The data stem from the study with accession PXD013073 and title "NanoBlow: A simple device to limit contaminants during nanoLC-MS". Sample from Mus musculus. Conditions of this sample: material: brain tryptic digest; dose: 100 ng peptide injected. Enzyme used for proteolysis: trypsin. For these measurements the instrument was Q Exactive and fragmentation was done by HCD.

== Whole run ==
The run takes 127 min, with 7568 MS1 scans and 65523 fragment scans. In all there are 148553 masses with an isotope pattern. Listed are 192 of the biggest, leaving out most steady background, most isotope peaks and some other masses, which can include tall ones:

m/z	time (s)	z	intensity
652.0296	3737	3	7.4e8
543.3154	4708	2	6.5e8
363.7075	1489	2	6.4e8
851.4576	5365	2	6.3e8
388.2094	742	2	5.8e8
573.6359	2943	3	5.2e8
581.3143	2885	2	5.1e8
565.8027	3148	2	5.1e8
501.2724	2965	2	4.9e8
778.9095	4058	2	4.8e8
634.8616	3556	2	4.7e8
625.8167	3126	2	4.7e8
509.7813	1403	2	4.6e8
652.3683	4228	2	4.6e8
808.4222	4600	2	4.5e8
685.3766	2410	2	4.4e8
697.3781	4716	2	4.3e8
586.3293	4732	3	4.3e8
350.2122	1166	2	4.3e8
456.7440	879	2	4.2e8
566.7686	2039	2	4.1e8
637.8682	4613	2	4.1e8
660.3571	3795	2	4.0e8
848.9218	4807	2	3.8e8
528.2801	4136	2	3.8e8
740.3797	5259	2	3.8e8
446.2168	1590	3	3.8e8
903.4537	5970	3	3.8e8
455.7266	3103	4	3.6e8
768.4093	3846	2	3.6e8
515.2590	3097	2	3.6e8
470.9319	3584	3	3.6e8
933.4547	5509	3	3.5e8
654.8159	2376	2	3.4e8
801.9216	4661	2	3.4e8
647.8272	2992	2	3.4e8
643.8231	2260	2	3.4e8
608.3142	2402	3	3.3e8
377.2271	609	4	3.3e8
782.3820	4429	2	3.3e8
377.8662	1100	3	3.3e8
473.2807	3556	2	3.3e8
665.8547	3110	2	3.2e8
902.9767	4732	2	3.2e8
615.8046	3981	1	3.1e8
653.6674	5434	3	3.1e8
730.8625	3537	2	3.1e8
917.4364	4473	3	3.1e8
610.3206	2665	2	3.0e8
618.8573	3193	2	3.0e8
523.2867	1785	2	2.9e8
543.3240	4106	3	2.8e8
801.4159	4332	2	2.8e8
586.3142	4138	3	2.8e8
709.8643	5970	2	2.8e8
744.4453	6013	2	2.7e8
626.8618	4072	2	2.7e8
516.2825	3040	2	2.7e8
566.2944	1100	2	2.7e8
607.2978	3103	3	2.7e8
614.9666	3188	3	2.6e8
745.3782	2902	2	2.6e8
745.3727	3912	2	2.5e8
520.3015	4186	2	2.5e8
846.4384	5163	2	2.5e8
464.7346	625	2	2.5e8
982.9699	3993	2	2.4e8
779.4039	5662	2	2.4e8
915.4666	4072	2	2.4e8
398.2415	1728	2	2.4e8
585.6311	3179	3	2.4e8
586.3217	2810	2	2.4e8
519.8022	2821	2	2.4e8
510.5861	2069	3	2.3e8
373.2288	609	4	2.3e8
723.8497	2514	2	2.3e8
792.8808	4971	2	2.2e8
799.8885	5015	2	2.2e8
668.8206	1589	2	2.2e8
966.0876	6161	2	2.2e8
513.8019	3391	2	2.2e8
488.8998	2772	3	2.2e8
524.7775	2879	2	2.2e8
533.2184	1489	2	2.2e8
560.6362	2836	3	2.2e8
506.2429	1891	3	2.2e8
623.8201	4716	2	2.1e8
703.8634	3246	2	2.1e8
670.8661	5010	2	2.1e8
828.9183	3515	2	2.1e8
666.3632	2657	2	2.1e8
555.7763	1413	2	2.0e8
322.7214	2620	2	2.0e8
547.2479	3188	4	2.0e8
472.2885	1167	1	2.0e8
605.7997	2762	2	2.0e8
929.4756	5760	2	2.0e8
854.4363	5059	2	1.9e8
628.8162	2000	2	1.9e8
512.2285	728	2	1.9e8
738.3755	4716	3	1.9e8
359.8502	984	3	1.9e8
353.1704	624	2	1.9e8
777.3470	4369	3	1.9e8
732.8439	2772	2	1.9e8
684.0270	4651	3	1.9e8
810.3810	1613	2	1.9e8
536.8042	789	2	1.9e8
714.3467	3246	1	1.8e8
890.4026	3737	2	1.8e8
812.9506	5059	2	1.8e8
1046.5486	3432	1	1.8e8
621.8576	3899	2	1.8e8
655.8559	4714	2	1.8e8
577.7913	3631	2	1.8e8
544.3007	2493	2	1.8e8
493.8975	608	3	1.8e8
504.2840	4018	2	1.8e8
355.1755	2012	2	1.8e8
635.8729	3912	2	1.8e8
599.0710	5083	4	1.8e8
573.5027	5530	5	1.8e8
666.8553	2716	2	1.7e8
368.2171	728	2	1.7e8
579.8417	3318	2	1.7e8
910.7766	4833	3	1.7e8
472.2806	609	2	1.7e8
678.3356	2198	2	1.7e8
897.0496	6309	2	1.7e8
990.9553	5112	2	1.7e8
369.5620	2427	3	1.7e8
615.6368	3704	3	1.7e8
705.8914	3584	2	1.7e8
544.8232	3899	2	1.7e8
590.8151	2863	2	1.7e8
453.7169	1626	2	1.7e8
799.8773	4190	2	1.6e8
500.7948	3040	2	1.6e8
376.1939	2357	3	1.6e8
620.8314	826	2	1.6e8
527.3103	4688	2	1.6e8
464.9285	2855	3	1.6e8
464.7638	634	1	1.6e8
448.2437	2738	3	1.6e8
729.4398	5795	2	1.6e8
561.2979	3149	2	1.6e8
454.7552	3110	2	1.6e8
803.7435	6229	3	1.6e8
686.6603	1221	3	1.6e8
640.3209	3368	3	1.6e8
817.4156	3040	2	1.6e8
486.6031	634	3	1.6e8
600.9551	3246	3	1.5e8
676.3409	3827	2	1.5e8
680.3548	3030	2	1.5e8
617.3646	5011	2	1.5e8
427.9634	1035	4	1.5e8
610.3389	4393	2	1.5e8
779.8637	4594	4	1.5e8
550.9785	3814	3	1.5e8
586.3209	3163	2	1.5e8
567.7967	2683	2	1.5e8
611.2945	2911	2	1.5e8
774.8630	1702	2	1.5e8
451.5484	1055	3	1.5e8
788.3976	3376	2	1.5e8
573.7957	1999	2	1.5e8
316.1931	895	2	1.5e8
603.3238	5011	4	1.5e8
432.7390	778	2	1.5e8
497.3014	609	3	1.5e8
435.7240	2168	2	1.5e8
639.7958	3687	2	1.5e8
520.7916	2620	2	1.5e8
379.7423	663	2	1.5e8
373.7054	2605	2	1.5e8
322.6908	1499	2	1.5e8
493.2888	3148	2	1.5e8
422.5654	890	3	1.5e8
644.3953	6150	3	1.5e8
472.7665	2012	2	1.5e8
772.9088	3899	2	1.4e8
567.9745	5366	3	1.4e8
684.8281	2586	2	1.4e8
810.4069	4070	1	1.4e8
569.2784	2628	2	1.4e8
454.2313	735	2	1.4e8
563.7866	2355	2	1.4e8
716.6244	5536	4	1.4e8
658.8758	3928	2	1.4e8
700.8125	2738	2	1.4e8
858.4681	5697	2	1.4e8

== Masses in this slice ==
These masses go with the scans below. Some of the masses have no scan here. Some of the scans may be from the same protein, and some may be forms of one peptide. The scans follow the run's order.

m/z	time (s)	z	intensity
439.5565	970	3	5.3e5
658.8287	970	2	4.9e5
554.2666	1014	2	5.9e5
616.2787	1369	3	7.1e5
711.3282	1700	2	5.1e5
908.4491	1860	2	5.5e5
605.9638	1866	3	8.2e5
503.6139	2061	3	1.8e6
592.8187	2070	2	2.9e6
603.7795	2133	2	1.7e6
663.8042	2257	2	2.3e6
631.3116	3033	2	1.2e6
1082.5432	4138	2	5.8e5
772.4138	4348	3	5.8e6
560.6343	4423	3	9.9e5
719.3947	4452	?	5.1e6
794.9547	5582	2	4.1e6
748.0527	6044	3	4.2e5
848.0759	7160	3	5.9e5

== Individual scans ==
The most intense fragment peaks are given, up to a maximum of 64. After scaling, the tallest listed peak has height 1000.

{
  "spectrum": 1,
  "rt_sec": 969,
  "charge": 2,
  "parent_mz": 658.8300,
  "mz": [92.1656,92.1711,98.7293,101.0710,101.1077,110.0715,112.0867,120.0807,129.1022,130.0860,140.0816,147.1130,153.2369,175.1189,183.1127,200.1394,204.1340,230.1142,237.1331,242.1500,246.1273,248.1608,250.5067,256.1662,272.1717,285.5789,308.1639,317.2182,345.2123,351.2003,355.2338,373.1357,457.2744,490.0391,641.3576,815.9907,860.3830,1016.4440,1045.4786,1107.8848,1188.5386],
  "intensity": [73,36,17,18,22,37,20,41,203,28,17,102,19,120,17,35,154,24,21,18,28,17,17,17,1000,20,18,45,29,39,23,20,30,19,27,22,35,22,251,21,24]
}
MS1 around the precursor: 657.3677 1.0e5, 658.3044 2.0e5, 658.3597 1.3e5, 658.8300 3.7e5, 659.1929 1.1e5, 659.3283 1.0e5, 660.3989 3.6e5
Peptide: KATGVSAEDADPR
Estimated confidence: probable
From: Oxidation resistance protein 1 (Oxr1, Q4KMM3)
Identified fragments: {"y(2)": 272.1717, "b(11)": 1045.4786, "y(1)": 175.1189, "b(2)": 200.1394, "b(5)": 457.2744, "y(12)": 1188.5386, "int(ATG)": 230.1142, "a(1)": 101.1077, "immonium R-NH3": 112.0867, "b(2)-NH3": 183.1127}

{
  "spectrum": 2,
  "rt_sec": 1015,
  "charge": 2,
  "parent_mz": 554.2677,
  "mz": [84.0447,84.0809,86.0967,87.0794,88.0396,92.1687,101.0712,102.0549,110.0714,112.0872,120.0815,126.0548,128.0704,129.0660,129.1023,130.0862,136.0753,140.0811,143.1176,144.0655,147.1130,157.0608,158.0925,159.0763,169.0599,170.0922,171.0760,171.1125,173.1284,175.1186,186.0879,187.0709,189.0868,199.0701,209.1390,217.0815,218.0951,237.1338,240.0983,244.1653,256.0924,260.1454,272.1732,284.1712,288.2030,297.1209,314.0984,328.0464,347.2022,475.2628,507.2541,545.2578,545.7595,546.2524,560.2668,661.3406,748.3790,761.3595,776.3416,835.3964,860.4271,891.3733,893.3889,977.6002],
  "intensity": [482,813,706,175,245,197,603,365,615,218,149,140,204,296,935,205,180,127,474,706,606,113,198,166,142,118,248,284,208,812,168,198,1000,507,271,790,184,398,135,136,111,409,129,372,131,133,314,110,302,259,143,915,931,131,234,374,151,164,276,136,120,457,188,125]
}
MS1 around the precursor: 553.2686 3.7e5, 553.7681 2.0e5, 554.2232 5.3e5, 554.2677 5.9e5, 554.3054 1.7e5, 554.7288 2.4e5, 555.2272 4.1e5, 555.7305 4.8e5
Peptide: QGSSSWQTAR
Estimated confidence: confident
From: Contactin-2 (Cntn2, Q61330)
Identified fragments: {"p-H2O^2+ M+1": 545.7595, "p-H2O^2+": 545.2578, "y(1)": 175.1186, "a(1)": 101.0712, "immonium Q-NH3": 84.0447, "y(5)": 661.3406, "y(3)": 347.2022, "y(4)": 475.2628, "immonium R-NH3": 112.0872, "a(2)": 158.0925, "b(2)": 186.0879, "y(6)": 748.3790, "b(2)-NH3": 169.0599, "y(7)": 835.3964, "b(3)-NH3": 256.0924}

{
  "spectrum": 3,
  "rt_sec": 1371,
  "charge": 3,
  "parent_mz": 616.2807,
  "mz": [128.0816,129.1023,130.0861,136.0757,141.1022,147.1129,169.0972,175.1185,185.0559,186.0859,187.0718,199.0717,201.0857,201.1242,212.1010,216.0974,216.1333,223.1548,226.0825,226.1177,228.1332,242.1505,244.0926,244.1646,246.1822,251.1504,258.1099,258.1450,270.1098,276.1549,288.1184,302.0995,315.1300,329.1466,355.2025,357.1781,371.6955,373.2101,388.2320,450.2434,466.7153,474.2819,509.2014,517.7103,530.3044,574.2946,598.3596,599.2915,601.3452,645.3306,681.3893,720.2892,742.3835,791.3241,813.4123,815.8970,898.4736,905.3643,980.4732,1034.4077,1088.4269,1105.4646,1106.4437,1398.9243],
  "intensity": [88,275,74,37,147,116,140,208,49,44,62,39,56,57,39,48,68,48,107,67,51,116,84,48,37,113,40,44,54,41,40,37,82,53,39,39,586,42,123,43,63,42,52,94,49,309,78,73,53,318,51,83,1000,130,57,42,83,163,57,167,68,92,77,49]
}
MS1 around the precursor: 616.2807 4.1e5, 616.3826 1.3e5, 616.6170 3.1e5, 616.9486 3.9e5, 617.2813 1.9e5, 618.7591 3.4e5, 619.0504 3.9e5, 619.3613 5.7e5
Peptide: KMDESEANEAPAGEAAAR
Estimated confidence: confident
From: Oxidation resistance protein 1 (Oxr1, Q4KMM3)
Identified fragments: {"y(8)": 742.3835, "y(8)^2+": 371.6955, "y(7)": 645.3306, "y(6)": 574.2946, "y(1)": 175.1185, "b(9)": 1034.4077, "b(8)": 905.3643, "int(AP-CO)": 141.1022, "int(AP)": 169.0972, "b(7)": 791.3241, "y(4)": 388.2320, "b(9)^2+": 517.7103, "b(4)-NH3^2+": 244.0926, "b(6)": 720.2892, "int(EAN)": 315.1300, "b(10)-NH3": 1088.4269, "int(PAG)": 226.1177, "int(GE)": 187.0718, "y(9)": 813.4123, "int(EA)": 201.0857, "int(SEA-H2O)": 270.1098, "int(AGEA)": 329.1466, "int(AN)": 186.0859, "int(AGE)": 258.1099, "int(SEA)": 288.1184}

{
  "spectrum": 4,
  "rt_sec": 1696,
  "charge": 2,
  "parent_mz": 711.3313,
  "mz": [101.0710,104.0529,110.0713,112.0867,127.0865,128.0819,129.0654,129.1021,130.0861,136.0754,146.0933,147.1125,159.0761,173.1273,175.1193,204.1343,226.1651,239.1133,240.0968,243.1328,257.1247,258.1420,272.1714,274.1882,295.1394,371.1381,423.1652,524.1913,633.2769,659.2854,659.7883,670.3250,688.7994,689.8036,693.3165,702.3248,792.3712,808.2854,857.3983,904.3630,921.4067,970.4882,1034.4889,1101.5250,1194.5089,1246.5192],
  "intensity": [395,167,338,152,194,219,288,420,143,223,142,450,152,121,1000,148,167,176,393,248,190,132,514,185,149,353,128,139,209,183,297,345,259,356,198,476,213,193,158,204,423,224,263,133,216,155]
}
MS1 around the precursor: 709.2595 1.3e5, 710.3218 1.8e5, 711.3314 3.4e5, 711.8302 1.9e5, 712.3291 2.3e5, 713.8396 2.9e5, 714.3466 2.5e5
Peptide: QQMLENQM(ox)EVR
Estimated confidence: confident
From: Spectrin beta chain, non-erythrocytic 1 (Sptbn1, Q62261)
Identified fragments: {"y(1)": 175.1193, "p-H2O^2+": 702.3248, "y(7)": 921.4067, "a(1)": 101.0710, "b(2)-NH3": 240.0968, "b(3)-NH3": 371.1381, "y(8)": 1034.4889, "y(6)": 792.3712, "b(2)": 257.1247, "y(2)": 274.1882, "b(2)-H2O": 239.1133, "immonium M": 104.0529, "immonium R-NH3": 112.0867}

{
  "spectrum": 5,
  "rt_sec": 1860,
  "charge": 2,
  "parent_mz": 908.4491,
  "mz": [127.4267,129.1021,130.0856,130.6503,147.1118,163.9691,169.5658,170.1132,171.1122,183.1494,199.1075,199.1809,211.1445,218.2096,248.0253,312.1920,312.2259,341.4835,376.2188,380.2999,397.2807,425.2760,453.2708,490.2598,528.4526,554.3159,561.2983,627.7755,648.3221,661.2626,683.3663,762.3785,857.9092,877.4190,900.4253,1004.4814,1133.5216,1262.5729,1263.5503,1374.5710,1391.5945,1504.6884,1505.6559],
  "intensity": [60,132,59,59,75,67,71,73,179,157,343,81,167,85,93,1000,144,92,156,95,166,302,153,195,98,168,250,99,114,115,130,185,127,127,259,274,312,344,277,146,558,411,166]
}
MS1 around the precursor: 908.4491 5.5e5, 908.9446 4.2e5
Peptide: TPIIEEEQNNSANTQK
Estimated confidence: confident
From: Oxidation resistance protein 1 (Oxr1, Q4KMM3)
Identified fragments: {"b(3)": 312.1920, "y(12)": 1391.5945, "y(13)": 1504.6884, "y(11)": 1262.5729, "b(2)": 199.1075, "y(10)": 1133.5216, "b(4)": 425.2760, "y(9)": 1004.4814, "y(5)": 561.2983, "y(4)": 490.2598, "y(7)": 762.3785, "a(2)": 171.1122, "b(5)": 554.3159, "int(PI)": 211.1445, "a(4)": 397.2807, "int(PI-CO)": 183.1494, "y(3)": 376.2188, "int(PIIE)": 453.2708, "y(12)-NH3": 1374.5710, "y(1)-H2O": 129.1021, "b(6)": 683.3663, "y(15)^2+": 857.9092, "y(6)": 648.3221, "y(1)": 147.1118, "y(1)-NH3": 130.0856}

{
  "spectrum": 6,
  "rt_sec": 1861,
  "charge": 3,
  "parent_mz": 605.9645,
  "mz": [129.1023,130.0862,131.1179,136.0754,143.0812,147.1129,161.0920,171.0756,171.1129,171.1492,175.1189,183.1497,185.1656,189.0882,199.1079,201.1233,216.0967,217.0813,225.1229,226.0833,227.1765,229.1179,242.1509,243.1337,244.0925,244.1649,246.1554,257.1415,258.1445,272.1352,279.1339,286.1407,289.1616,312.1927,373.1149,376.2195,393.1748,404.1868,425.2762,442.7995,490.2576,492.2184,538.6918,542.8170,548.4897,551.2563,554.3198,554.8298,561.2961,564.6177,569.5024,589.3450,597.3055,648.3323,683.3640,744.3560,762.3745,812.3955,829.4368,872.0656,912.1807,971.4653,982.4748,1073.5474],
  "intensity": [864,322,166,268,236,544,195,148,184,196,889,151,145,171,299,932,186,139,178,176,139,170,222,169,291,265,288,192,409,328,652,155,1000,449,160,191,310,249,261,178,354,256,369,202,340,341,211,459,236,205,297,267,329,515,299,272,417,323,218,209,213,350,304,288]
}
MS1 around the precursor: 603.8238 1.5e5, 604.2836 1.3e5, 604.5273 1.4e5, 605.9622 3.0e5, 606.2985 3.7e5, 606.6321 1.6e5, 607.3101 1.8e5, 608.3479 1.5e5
Same neutral mass as scan 5, in a different charge state and at about the same time. The peaks in common include scan 5's b(5), b(6), y(1), y(3), y(4), y(5), y(6) and y(7).
Peptide: TPIIEEEQNNSANTQK
Estimated confidence: confident
From: Oxidation resistance protein 1 (Oxr1, Q4KMM3)
Identified fragments: {"y(1)-H2O": 129.1023, "y(1)": 147.1129, "y(6)": 648.3323, "b(3)": 312.1927, "y(7)": 762.3745, "y(2)-NH3": 258.1445, "y(4)": 490.2576, "y(1)-NH3": 130.0862, "b(2)": 199.1079, "b(6)": 683.3640, "b(4)": 425.2762, "y(5)": 561.2961, "b(5)": 554.3198, "y(3)": 376.2195, "a(2)": 171.1129}

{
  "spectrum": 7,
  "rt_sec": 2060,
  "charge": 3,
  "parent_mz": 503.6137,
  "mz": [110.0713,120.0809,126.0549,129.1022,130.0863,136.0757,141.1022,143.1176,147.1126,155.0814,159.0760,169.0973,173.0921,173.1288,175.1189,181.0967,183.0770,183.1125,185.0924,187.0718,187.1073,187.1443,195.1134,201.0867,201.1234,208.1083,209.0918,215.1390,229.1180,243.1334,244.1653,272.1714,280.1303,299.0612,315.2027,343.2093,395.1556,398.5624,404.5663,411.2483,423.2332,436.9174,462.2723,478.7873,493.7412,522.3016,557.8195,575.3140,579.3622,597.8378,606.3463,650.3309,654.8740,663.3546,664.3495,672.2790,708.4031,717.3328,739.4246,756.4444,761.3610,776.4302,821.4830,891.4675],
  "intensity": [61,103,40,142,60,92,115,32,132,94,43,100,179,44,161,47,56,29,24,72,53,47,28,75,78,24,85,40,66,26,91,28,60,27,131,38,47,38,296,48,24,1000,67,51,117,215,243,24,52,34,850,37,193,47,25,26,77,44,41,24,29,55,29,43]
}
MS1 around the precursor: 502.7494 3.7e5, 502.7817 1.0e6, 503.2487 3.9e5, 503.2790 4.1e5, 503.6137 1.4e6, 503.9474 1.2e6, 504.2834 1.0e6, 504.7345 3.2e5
Peptide: EAPPASTVSGIRPAR
Estimated confidence: confident
From: Oxidation resistance protein 1 (Oxr1, Q4KMM3)
Identified fragments: {"y(13)^3+": 436.9174, "y(12)^2+": 606.3463, "y(12)^3+": 404.5663, "y(11)^2+": 557.8195, "y(10)^2+": 522.3016, "y(13)^2+": 654.8740, "a(2)": 173.0921, "y(1)": 175.1189, "b(2)": 201.0867, "b(3)-H2O": 280.1303, "b(2)-H2O": 183.0770, "y(9)^2+": 478.7873, "y(7)-NH3": 739.4246, "y(3)": 343.2093, "y(12)-NH3^2+": 597.8378, "y(7)": 756.4444}

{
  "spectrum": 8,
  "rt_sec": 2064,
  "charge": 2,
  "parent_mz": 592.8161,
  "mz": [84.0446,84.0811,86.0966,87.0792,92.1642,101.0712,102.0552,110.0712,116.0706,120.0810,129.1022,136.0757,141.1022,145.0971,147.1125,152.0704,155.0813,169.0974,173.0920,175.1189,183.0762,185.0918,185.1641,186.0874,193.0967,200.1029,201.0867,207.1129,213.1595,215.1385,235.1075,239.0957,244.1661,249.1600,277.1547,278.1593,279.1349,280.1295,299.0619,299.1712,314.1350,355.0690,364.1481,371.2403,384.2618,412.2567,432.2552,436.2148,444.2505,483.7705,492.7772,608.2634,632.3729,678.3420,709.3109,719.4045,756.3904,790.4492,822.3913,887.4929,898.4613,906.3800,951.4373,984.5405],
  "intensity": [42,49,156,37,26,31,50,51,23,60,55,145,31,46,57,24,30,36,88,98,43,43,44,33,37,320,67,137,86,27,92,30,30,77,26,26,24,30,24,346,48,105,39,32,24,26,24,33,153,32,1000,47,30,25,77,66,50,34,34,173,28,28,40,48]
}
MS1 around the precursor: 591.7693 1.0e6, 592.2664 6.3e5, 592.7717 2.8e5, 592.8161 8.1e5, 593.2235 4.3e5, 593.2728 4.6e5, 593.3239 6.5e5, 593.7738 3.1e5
Compared with scan 7, the neutral mass is about 324.20 Da lighter. The peaks in common include scan 7's b(2) and y(1). Moved by the same mass, divided by the ion's charge: that scan's y(12)^2+ to 444.2505 (y(9)^2+ here), y(13)^2+ to 492.7772 (y(10)^2+ here).
Peptide: EAPPASTVSGIR
Estimated confidence: confident
From: Oxidation resistance protein 1 (Oxr1, Q4KMM3)
Identified fragments: {"y(10)^2+": 492.7772, "y(9)": 887.4929, "immonium L/I": 86.0966, "y(9)^2+": 444.2505, "y(1)": 175.1189, "a(2)": 173.0920, "b(2)": 201.0867, "y(7)": 719.4045, "a(1)": 102.0552, "y(10)": 984.5405, "b(2)-H2O": 183.0762, "immonium E-H2O": 84.0446, "int(AP)": 169.0974, "b(9)-H2O": 822.3913, "y(10)-H2O^2+": 483.7705, "int(AP-CO)": 141.1022, "y(6)": 632.3729, "b(3)-H2O": 280.1295, "y(4)": 432.2552}

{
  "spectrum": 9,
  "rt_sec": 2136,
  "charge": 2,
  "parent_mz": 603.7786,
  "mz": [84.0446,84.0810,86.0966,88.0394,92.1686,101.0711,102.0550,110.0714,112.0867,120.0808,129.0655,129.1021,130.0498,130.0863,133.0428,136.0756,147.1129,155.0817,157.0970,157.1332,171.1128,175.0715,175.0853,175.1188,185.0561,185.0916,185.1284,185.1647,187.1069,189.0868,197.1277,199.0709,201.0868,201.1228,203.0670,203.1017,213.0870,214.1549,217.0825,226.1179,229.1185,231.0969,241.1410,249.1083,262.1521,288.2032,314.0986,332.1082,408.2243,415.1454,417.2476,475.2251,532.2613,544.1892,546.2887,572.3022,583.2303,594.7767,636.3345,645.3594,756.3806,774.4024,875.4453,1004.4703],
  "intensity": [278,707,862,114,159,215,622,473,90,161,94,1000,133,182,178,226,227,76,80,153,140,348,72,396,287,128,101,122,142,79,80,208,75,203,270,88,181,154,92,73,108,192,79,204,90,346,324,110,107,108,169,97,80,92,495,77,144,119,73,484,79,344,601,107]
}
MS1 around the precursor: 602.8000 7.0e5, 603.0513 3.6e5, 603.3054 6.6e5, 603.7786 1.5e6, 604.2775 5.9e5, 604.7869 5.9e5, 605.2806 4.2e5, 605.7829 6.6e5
Peptide: DSETEVEELR
Estimated confidence: confident
From: Oxidation resistance protein 1 (Oxr1, Q4KMM3)
Identified fragments: {"immonium L/I": 86.0966, "immonium E": 102.0550, "y(7)": 875.4453, "y(4)": 546.2887, "y(5)": 645.3594, "y(1)": 175.1188, "a(2)": 175.0715, "y(2)": 288.2032, "y(6)": 774.4024, "b(3)-H2O": 314.0986, "b(2)-H2O": 185.0561, "immonium E-H2O": 84.0446, "b(2)": 203.0670, "int(SE-H2O)": 199.0709, "int(EV-CO)": 201.1228, "int(ET)": 231.0969, "int(ET-H2O)": 213.0870, "y(3)": 417.2476, "p-H2O^2+": 594.7767, "a(1)": 88.0394, "b(3)": 332.1082, "b(4)-H2O": 415.1454, "int(EV)": 229.1185, "b(5)-H2O": 544.1892, "int(SE)": 217.0825, "immonium R-NH3": 112.0867, "int(ET-CO)": 203.1017, "int(SE-CO)": 189.0868, "y(6)-H2O": 756.3806}

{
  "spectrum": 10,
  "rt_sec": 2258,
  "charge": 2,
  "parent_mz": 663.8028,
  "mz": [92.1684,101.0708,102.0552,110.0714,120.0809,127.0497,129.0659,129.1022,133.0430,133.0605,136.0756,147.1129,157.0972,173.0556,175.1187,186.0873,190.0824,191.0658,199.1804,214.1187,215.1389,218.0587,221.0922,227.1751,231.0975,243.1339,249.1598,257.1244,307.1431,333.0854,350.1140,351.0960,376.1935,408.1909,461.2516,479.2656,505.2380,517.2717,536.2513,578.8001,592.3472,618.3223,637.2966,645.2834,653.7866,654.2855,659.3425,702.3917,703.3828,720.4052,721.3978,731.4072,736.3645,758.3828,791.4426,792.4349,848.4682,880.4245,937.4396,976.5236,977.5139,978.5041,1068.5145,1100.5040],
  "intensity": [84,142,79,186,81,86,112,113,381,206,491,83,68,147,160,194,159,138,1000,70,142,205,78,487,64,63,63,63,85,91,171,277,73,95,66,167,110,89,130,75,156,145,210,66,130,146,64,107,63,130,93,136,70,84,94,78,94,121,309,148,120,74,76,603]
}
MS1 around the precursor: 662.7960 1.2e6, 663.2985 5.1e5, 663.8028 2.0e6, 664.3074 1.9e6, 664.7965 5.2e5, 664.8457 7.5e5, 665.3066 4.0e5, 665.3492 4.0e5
Peptide: EESSYLLESNR
Estimated confidence: probable
From: Protein RUFY3 (Rufy3, Q9D394)
Identified fragments: {"immonium Y": 136.0756, "y(1)": 175.1187, "y(5)": 618.3223, "y(6)": 731.4072, "y(4)": 505.2380, "a(1)": 102.0552, "y(3)": 376.1935, "a(2)": 231.0975}

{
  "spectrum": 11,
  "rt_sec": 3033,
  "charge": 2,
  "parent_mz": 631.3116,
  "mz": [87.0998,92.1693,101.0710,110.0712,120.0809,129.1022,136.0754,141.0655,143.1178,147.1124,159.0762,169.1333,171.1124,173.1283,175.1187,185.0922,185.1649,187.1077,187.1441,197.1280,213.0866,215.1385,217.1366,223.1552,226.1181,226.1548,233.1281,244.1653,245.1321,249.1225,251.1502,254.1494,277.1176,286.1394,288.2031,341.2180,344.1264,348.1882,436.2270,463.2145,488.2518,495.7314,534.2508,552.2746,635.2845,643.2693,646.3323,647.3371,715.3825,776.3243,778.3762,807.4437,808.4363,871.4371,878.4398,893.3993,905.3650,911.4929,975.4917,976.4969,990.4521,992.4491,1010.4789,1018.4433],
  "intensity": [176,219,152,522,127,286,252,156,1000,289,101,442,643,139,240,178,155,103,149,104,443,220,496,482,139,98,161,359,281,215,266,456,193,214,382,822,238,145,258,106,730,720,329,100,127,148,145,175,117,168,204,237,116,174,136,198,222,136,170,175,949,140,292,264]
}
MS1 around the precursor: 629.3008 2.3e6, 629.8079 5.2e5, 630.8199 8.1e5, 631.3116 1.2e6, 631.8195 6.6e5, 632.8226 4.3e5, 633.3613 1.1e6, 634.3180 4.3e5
Peptide: GTIPDMIADSNK
Estimated confidence: confident
From: NEDD8-activating enzyme E1 regulatory subunit (Nae1, Q8VBW6)
Identified fragments: {"y(9)": 990.4521, "y(9)^2+": 495.7314, "b(3)-H2O": 254.1494, "a(3)": 244.1653, "y(5)": 534.2508, "y(1)": 147.1124, "y(1)-H2O": 129.1022, "int(PDM)": 344.1264, "y(7)": 778.3762, "y(8)": 893.3993, "y(6)": 647.3371, "b(2)-H2O": 141.0655, "y(3)": 348.1882, "y(4)": 463.2145, "b(2)": 159.0762, "y(10)^2+": 552.2746}

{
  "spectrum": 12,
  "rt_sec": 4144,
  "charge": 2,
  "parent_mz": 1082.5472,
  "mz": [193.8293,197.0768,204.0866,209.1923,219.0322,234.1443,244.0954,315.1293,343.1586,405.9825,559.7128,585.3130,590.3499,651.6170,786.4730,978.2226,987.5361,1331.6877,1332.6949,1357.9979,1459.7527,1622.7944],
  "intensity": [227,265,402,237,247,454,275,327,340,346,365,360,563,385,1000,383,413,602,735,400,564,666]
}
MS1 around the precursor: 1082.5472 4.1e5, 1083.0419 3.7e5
Peptide: AQDAGVYQC(cam)LASNPVGTVVSK
Estimated confidence: probable
From: Contactin-2 (Cntn2, Q61330)
Identified fragments: {"y(8)": 786.4730, "y(13) M+1": 1332.6949, "y(15)": 1622.7944, "y(13)": 1331.6877, "y(14)": 1459.7527, "y(6)": 590.3499, "y(2)": 234.1443, "y(10)": 987.5361, "int(DAGV)": 343.1586, "b(3)": 315.1293}

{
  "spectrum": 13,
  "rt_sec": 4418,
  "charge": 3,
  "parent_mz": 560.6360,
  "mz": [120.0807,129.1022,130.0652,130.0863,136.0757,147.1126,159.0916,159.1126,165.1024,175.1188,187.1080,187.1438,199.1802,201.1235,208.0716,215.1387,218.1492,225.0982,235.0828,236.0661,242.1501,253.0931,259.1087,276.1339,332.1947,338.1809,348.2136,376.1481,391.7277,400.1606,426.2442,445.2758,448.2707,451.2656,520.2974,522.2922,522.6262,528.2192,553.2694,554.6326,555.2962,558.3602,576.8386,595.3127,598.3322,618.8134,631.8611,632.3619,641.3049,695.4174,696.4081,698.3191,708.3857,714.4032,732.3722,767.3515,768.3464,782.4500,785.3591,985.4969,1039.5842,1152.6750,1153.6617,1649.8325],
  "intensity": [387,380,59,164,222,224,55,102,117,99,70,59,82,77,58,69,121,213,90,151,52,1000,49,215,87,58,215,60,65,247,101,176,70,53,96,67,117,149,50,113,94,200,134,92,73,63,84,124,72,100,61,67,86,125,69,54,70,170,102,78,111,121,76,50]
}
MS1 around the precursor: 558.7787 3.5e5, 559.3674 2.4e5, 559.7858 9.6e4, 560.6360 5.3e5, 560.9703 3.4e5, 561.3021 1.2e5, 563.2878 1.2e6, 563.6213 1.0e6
Peptide: DHFQLGSLSHLLNAK
Estimated confidence: confident
From: AP-3 complex subunit beta-2 (Ap3b2, Q9JME5)
Identified fragments: {"b(2)": 253.0931, "immonium F": 120.0807, "y(1)-H2O": 129.1022, "b(3)": 400.1606, "y(1)": 147.1126, "int(FQ)": 276.1339, "y(6)^2+": 348.2136, "a(2)": 225.0982, "y(5)": 558.3602, "y(4)": 445.2758, "y(7)": 782.4500, "y(1)-NH3": 130.0863, "b(4)": 528.2192, "y(11)^2+": 576.8386, "y(13)^2+": 714.4032, "y(12)-NH3^2+": 632.3619, "y(11)": 1152.6750, "y(2)": 218.1492, "y(14)^3+ M+1": 522.6262, "p-H2O^3+": 554.6326, "y(10)": 1039.5842, "b(7)": 785.3591, "y(6)": 695.4174, "y(10)^2+": 520.2974, "b(2)-H2O": 235.0828, "y(3)": 332.1947, "y(12)-H2O^2+": 631.8611, "y(2)-NH3": 201.1235, "b(5)": 641.3049, "y(8)^2+": 448.2707, "y(14)^3+": 522.2922, "b(6)": 698.3191, "y(7)^2+": 391.7277, "int(LSH)": 338.1809, "b(7)-H2O": 767.3515, "int(LSHL)": 451.2656, "int(QL)": 242.1501}

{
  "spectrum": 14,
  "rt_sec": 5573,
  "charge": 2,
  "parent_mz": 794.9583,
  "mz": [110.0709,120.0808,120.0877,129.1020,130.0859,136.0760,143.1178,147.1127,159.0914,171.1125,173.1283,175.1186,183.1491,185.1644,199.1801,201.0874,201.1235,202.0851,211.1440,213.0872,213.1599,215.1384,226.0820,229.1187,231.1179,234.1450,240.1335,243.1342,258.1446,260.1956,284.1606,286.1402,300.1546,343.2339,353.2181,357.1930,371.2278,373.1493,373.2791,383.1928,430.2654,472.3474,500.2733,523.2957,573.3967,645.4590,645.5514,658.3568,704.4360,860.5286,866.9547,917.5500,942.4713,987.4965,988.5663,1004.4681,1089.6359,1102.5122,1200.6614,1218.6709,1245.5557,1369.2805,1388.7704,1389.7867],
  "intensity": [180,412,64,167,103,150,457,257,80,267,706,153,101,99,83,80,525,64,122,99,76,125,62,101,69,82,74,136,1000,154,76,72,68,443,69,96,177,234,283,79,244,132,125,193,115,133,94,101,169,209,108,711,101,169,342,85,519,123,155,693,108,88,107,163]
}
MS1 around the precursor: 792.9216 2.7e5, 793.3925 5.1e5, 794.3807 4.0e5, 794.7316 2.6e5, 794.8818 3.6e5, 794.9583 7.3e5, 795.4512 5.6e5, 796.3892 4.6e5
Peptide: SLGIETAGGVMTVLIK
Estimated confidence: likely
Alternatives: SLGLETAGGVMTVLIK - unlikely
The I/L forms fit the peaks equally well.
From: Heat shock cognate 71 kDa protein (Hspa8, P63017) (or a close relative)
Identified fragments for the leading candidate: {"b(3)": 258.1446, "y(9)": 917.5500, "a(2)": 173.1283, "y(12)": 1218.6709, "b(2)": 201.1235, "y(11)": 1089.6359, "int(LG-CO)": 143.1178, "a(4)": 343.2339, "y(10)": 988.5663, "y(3)": 373.2791, "int(LG)": 171.1125, "y(1)": 147.1127, "y(8)": 860.5286, "b(4)": 371.2278, "y(6)": 704.4360, "y(1)-H2O": 129.1020, "y(12)-H2O": 1200.6614, "y(2)": 260.1956, "int(IE)": 243.1342, "y(4)": 472.3474, "int(IE-CO)": 215.1384, "b(5)": 500.2733, "y(5)": 573.3967, "y(14)": 1388.7704, "y(1)-NH3": 130.0859, "int(VL-CO)": 185.1644, "int(VL)": 213.1599, "b(3)-H2O": 240.1335, "b(4)-H2O": 353.2181, "int(VM)": 231.1179, "int(GIE)": 300.1546}

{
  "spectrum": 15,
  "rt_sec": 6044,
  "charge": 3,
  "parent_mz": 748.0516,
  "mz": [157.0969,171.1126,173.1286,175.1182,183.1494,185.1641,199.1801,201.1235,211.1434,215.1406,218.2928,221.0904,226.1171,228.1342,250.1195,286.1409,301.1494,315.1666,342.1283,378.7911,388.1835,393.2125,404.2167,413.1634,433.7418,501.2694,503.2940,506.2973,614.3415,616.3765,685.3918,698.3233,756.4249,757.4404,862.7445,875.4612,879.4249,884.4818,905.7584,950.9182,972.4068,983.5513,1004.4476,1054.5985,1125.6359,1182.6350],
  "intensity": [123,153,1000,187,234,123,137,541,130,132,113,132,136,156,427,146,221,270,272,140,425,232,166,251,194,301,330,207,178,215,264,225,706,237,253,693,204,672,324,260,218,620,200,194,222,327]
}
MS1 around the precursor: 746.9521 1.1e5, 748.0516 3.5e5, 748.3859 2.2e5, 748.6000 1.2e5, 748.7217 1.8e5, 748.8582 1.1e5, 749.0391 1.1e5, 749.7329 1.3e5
Peptide: SINPDEAVAYGAAVQAAILSGD(-h2o)K
Estimated confidence: probable
From: Heat shock cognate 71 kDa protein (Hspa8, P63017)
Identified fragments: {"a(2)": 173.1286, "y(8)": 756.4249, "y(9)": 884.4818, "y(10)": 983.5513, "b(2)": 201.1235, "y(4)": 388.1835, "y(13)": 1182.6350, "y(5)": 501.2694, "int(PDE)": 342.1283, "b(3)": 315.1666, "y(7)": 685.3918, "y(12)": 1125.6359, "y(3)": 301.1494, "b(9)-H2O": 879.4249, "y(9)-H2O^2+": 433.7418, "y(11)": 1054.5985, "y(6)": 614.3415, "int(IN)": 228.1342, "int(AV)": 171.1126, "y(2)-H2O": 226.1171, "int(YG)": 221.0904}

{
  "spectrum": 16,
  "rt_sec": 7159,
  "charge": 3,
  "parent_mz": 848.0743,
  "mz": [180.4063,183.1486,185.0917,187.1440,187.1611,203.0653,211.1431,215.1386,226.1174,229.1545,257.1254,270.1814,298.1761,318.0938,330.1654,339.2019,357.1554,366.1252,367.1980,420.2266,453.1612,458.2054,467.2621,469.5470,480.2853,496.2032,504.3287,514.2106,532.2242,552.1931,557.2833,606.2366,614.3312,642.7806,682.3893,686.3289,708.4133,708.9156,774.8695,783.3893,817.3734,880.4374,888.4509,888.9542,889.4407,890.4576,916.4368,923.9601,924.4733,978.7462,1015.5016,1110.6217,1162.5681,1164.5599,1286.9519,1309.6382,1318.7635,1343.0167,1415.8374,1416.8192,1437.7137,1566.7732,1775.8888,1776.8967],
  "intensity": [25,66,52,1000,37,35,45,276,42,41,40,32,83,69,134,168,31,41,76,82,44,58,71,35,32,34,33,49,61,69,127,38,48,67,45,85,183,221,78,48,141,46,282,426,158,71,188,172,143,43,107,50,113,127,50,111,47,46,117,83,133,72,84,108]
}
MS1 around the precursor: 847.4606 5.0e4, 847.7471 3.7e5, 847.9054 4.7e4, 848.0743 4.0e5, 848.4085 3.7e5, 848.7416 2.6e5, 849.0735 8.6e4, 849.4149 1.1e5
Peptide: TLDSDYAPLQQFFVVMEHC(cam)LK isolated at M+1
Estimated confidence: probable
From: Protein RUFY3 (Rufy3, Q9D394)
Identified fragments: {"a(2)": 187.1440, "y(14)^2+ M+1": 888.9542, "y(14)^2+": 888.4509, "b(2)": 215.1386, "y(7)": 916.4368, "y(15)^2+": 923.9601, "int(PLQ)": 339.2019, "y(6)": 817.3734, "b(3)": 330.1654, "y(11)": 1437.7137, "y(4)": 557.2833, "y(9)": 1162.5681, "y(10)": 1309.6382, "y(14) M+1": 1776.8967, "y(8)": 1015.5016, "y(5)": 686.3289, "y(14)": 1775.8888, "y(3)": 420.2266, "y(12)-NH3^2+": 774.8695, "int(PLQQ)": 467.2621, "int(DSD)": 318.0938, "int(PL-CO)": 183.1486, "b(5)": 532.2242, "b(5)-H2O": 514.2106, "y(12)^2+": 783.3893, "int(PLQQF)": 614.3312, "int(PL)": 211.1431, "int(QQ)": 257.1254, "int(DS)": 203.0653}

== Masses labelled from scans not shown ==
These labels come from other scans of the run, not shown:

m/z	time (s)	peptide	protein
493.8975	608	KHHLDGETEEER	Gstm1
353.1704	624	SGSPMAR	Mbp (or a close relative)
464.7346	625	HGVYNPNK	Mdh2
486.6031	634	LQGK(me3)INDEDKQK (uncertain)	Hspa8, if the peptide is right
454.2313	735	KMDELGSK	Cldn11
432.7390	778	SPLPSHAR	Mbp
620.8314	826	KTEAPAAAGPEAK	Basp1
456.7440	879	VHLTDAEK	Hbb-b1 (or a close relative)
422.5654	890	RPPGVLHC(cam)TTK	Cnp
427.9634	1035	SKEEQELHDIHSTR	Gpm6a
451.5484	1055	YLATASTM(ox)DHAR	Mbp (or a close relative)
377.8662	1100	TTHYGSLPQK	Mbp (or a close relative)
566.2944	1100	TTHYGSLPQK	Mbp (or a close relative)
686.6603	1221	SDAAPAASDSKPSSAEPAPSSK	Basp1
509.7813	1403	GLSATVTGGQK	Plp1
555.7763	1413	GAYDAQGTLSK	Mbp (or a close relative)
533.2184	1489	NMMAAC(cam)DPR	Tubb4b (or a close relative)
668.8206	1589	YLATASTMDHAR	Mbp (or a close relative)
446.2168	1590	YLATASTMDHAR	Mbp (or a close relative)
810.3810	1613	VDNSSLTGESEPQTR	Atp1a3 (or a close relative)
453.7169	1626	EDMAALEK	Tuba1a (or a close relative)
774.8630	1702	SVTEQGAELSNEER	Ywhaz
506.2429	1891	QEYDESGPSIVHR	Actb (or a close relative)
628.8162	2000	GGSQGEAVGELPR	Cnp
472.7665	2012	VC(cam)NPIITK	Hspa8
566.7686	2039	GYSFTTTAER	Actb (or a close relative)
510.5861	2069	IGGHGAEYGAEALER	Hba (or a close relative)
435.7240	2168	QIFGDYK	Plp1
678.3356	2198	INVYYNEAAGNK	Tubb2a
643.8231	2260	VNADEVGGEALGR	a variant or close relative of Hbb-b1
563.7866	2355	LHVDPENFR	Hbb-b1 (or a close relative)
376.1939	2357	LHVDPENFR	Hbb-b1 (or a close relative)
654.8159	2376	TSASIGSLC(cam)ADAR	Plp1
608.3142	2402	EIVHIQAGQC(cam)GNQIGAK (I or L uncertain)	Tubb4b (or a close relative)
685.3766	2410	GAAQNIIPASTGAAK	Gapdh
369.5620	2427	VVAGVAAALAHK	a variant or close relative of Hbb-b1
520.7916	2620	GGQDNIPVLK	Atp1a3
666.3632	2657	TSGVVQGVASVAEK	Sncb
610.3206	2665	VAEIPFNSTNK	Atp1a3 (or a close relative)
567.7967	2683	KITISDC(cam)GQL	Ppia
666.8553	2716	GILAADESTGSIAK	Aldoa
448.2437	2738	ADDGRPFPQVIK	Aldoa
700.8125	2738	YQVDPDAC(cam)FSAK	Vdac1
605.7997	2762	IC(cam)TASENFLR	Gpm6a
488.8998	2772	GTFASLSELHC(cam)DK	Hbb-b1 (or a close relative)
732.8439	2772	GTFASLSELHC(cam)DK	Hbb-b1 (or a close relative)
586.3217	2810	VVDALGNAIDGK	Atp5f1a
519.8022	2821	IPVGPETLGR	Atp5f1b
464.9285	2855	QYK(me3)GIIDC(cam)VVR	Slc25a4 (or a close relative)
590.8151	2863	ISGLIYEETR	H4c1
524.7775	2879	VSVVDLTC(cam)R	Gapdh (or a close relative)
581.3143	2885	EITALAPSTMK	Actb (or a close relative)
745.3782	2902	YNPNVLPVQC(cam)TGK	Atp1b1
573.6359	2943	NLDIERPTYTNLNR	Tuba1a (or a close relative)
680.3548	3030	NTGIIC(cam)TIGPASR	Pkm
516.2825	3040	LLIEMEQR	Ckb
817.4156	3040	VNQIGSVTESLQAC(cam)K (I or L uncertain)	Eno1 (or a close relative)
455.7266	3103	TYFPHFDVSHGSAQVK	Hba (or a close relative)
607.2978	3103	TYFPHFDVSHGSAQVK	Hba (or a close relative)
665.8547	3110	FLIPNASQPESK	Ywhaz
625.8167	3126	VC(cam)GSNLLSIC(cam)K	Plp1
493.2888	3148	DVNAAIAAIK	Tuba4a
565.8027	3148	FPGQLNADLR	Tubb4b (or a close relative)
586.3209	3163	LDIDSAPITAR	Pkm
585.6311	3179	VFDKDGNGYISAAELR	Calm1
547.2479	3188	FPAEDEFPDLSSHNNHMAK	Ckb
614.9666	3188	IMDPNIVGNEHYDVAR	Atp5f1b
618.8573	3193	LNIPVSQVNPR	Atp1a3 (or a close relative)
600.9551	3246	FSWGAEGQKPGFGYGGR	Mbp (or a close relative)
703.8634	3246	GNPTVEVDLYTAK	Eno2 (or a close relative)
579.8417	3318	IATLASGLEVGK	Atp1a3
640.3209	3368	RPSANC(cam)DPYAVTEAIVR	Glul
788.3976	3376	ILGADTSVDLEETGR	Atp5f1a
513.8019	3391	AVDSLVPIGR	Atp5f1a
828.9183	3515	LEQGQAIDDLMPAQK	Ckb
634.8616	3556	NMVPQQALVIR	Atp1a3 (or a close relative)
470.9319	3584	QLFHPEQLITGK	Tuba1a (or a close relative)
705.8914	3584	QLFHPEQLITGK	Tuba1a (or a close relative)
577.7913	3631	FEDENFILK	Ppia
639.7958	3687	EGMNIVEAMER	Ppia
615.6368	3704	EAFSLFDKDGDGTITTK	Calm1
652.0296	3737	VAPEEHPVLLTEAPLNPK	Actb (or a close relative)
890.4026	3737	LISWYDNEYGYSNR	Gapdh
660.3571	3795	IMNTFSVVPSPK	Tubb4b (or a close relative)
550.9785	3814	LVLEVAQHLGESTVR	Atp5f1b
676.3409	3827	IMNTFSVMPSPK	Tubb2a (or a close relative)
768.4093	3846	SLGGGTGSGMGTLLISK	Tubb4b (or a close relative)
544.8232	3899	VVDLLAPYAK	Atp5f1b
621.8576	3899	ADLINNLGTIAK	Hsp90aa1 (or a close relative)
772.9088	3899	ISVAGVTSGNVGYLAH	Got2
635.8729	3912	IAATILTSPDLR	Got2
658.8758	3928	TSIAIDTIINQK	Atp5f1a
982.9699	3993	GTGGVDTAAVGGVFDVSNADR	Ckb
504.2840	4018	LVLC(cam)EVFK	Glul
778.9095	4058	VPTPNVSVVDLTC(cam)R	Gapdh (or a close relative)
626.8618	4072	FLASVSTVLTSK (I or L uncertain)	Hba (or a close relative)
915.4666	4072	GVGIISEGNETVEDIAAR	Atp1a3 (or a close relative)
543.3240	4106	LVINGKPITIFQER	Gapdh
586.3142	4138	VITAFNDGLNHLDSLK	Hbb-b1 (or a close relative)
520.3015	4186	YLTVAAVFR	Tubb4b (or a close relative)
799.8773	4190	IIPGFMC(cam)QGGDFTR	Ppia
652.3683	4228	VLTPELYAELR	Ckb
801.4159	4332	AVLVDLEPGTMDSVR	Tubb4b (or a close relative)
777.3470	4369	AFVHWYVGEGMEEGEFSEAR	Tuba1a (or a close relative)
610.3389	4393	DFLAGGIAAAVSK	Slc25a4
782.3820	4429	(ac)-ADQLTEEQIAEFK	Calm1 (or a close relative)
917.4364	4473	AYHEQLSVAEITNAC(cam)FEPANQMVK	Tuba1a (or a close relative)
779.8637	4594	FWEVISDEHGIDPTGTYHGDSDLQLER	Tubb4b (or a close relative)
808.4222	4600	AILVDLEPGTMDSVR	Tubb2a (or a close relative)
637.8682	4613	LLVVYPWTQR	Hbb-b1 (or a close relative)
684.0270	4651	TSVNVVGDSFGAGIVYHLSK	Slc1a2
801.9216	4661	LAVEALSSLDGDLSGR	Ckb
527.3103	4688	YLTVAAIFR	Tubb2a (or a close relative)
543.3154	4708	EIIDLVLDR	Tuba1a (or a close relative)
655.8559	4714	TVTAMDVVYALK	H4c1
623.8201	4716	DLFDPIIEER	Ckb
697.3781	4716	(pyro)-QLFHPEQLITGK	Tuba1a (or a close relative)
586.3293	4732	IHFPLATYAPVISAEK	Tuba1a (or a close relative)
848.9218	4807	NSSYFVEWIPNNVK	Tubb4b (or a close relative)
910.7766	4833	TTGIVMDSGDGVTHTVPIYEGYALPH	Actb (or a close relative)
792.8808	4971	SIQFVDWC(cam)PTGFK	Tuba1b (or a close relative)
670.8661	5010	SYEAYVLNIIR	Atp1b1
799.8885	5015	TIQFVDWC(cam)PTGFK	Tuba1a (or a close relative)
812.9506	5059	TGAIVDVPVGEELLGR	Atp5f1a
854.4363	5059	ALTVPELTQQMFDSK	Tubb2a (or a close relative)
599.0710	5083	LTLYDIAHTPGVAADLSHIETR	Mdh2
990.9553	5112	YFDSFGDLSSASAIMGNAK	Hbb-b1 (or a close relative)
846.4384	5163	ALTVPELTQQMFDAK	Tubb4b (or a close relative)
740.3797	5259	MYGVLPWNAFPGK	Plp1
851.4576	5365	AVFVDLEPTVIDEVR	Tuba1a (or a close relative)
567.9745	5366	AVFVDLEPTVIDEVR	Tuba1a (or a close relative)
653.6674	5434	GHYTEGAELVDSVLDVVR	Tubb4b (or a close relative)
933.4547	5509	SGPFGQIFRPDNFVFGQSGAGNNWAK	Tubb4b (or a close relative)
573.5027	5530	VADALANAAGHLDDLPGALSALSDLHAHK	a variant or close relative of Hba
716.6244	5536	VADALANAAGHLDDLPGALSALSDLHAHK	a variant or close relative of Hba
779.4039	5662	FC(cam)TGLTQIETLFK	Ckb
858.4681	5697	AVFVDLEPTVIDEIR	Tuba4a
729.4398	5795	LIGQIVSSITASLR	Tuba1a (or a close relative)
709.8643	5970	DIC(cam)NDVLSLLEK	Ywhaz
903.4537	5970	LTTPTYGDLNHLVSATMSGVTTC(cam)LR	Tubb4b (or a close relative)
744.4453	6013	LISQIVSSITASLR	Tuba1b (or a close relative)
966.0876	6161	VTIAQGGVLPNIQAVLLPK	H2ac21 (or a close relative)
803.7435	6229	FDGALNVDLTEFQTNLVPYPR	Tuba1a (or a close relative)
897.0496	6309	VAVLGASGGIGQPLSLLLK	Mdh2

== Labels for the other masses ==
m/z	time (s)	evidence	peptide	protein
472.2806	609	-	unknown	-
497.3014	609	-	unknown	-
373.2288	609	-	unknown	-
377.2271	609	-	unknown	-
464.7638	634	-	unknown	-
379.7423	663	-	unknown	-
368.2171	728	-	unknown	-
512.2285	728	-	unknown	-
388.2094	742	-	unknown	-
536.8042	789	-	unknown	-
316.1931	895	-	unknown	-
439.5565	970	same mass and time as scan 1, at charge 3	KATGVSAEDADPR	Oxr1
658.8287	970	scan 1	KATGVSAEDADPR	Oxr1
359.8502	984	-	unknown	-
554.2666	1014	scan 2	QGSSSWQTAR	Cntn2
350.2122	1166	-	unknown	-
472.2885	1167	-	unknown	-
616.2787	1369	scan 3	KMDESEANEAPAGEAAAR	Oxr1
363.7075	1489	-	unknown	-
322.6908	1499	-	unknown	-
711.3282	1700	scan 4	QQMLENQM(ox)EVR	Sptbn1
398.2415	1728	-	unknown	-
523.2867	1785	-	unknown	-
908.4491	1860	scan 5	TPIIEEEQNNSANTQK	Oxr1
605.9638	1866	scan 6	TPIIEEEQNNSANTQK	Oxr1
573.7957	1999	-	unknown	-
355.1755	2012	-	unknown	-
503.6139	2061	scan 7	EAPPASTVSGIRPAR	Oxr1
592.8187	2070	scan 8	EAPPASTVSGIR	Oxr1
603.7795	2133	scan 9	DSETEVEELR	Oxr1
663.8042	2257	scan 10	EESSYLLESNR	Rufy3
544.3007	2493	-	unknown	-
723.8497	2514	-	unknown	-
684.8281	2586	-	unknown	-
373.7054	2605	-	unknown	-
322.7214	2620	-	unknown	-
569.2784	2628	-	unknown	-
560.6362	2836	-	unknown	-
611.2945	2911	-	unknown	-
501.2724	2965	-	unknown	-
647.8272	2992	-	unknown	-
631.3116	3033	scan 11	GTIPDMIADSNK	Nae1
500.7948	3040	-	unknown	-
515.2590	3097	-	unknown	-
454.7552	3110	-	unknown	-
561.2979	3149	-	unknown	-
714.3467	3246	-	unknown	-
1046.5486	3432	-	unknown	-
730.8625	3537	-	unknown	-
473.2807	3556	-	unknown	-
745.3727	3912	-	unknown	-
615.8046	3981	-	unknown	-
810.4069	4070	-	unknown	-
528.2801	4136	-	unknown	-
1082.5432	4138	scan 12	AQDAGVYQC(cam)LASNPVGTVVSK	Cntn2
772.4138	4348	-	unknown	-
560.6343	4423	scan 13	DHFQLGSLSHLLNAK	Ap3b2
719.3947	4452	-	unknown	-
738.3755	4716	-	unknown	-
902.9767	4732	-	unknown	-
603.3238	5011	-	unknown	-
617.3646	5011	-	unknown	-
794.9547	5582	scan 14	SLGIETAGGVMTVLIK (I or L uncertain)	Hspa8 (or a close relative)
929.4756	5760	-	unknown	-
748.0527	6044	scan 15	SINPDEAVAYGAAVQAAILSGD(-h2o)K	Hspa8
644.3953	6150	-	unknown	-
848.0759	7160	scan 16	TLDSDYAPLQQFFVVMEHC(cam)LK isolated at M+1	Rufy3

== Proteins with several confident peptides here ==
- Scans 1, 3, 5, 6, 7, 8 and 9: 6 peptides of Oxidation resistance protein 1 (Oxr1, Q4KMM3). These scans cover residues 44-59, 184-198, 303-315, 487-496 and 625-642 of its 866 residues.
- Scans 2 and 12: 2 peptides of Contactin-2 (Cntn2, Q61330). These scans cover residues 105-125 and 755-764 of its 1040 residues.
- Scans 10 and 16: 2 peptides of Protein RUFY3 (Rufy3, Q9D394). These scans cover residues 93-113 and 318-328 of its 469 residues.
- Scans 14 and 15: 2 peptides of Heat shock cognate 71 kDa protein (Hspa8, P63017). These scans cover residues 362-384 and 400-415 of its 646 residues. 1 of the peptides could also come from a close relative.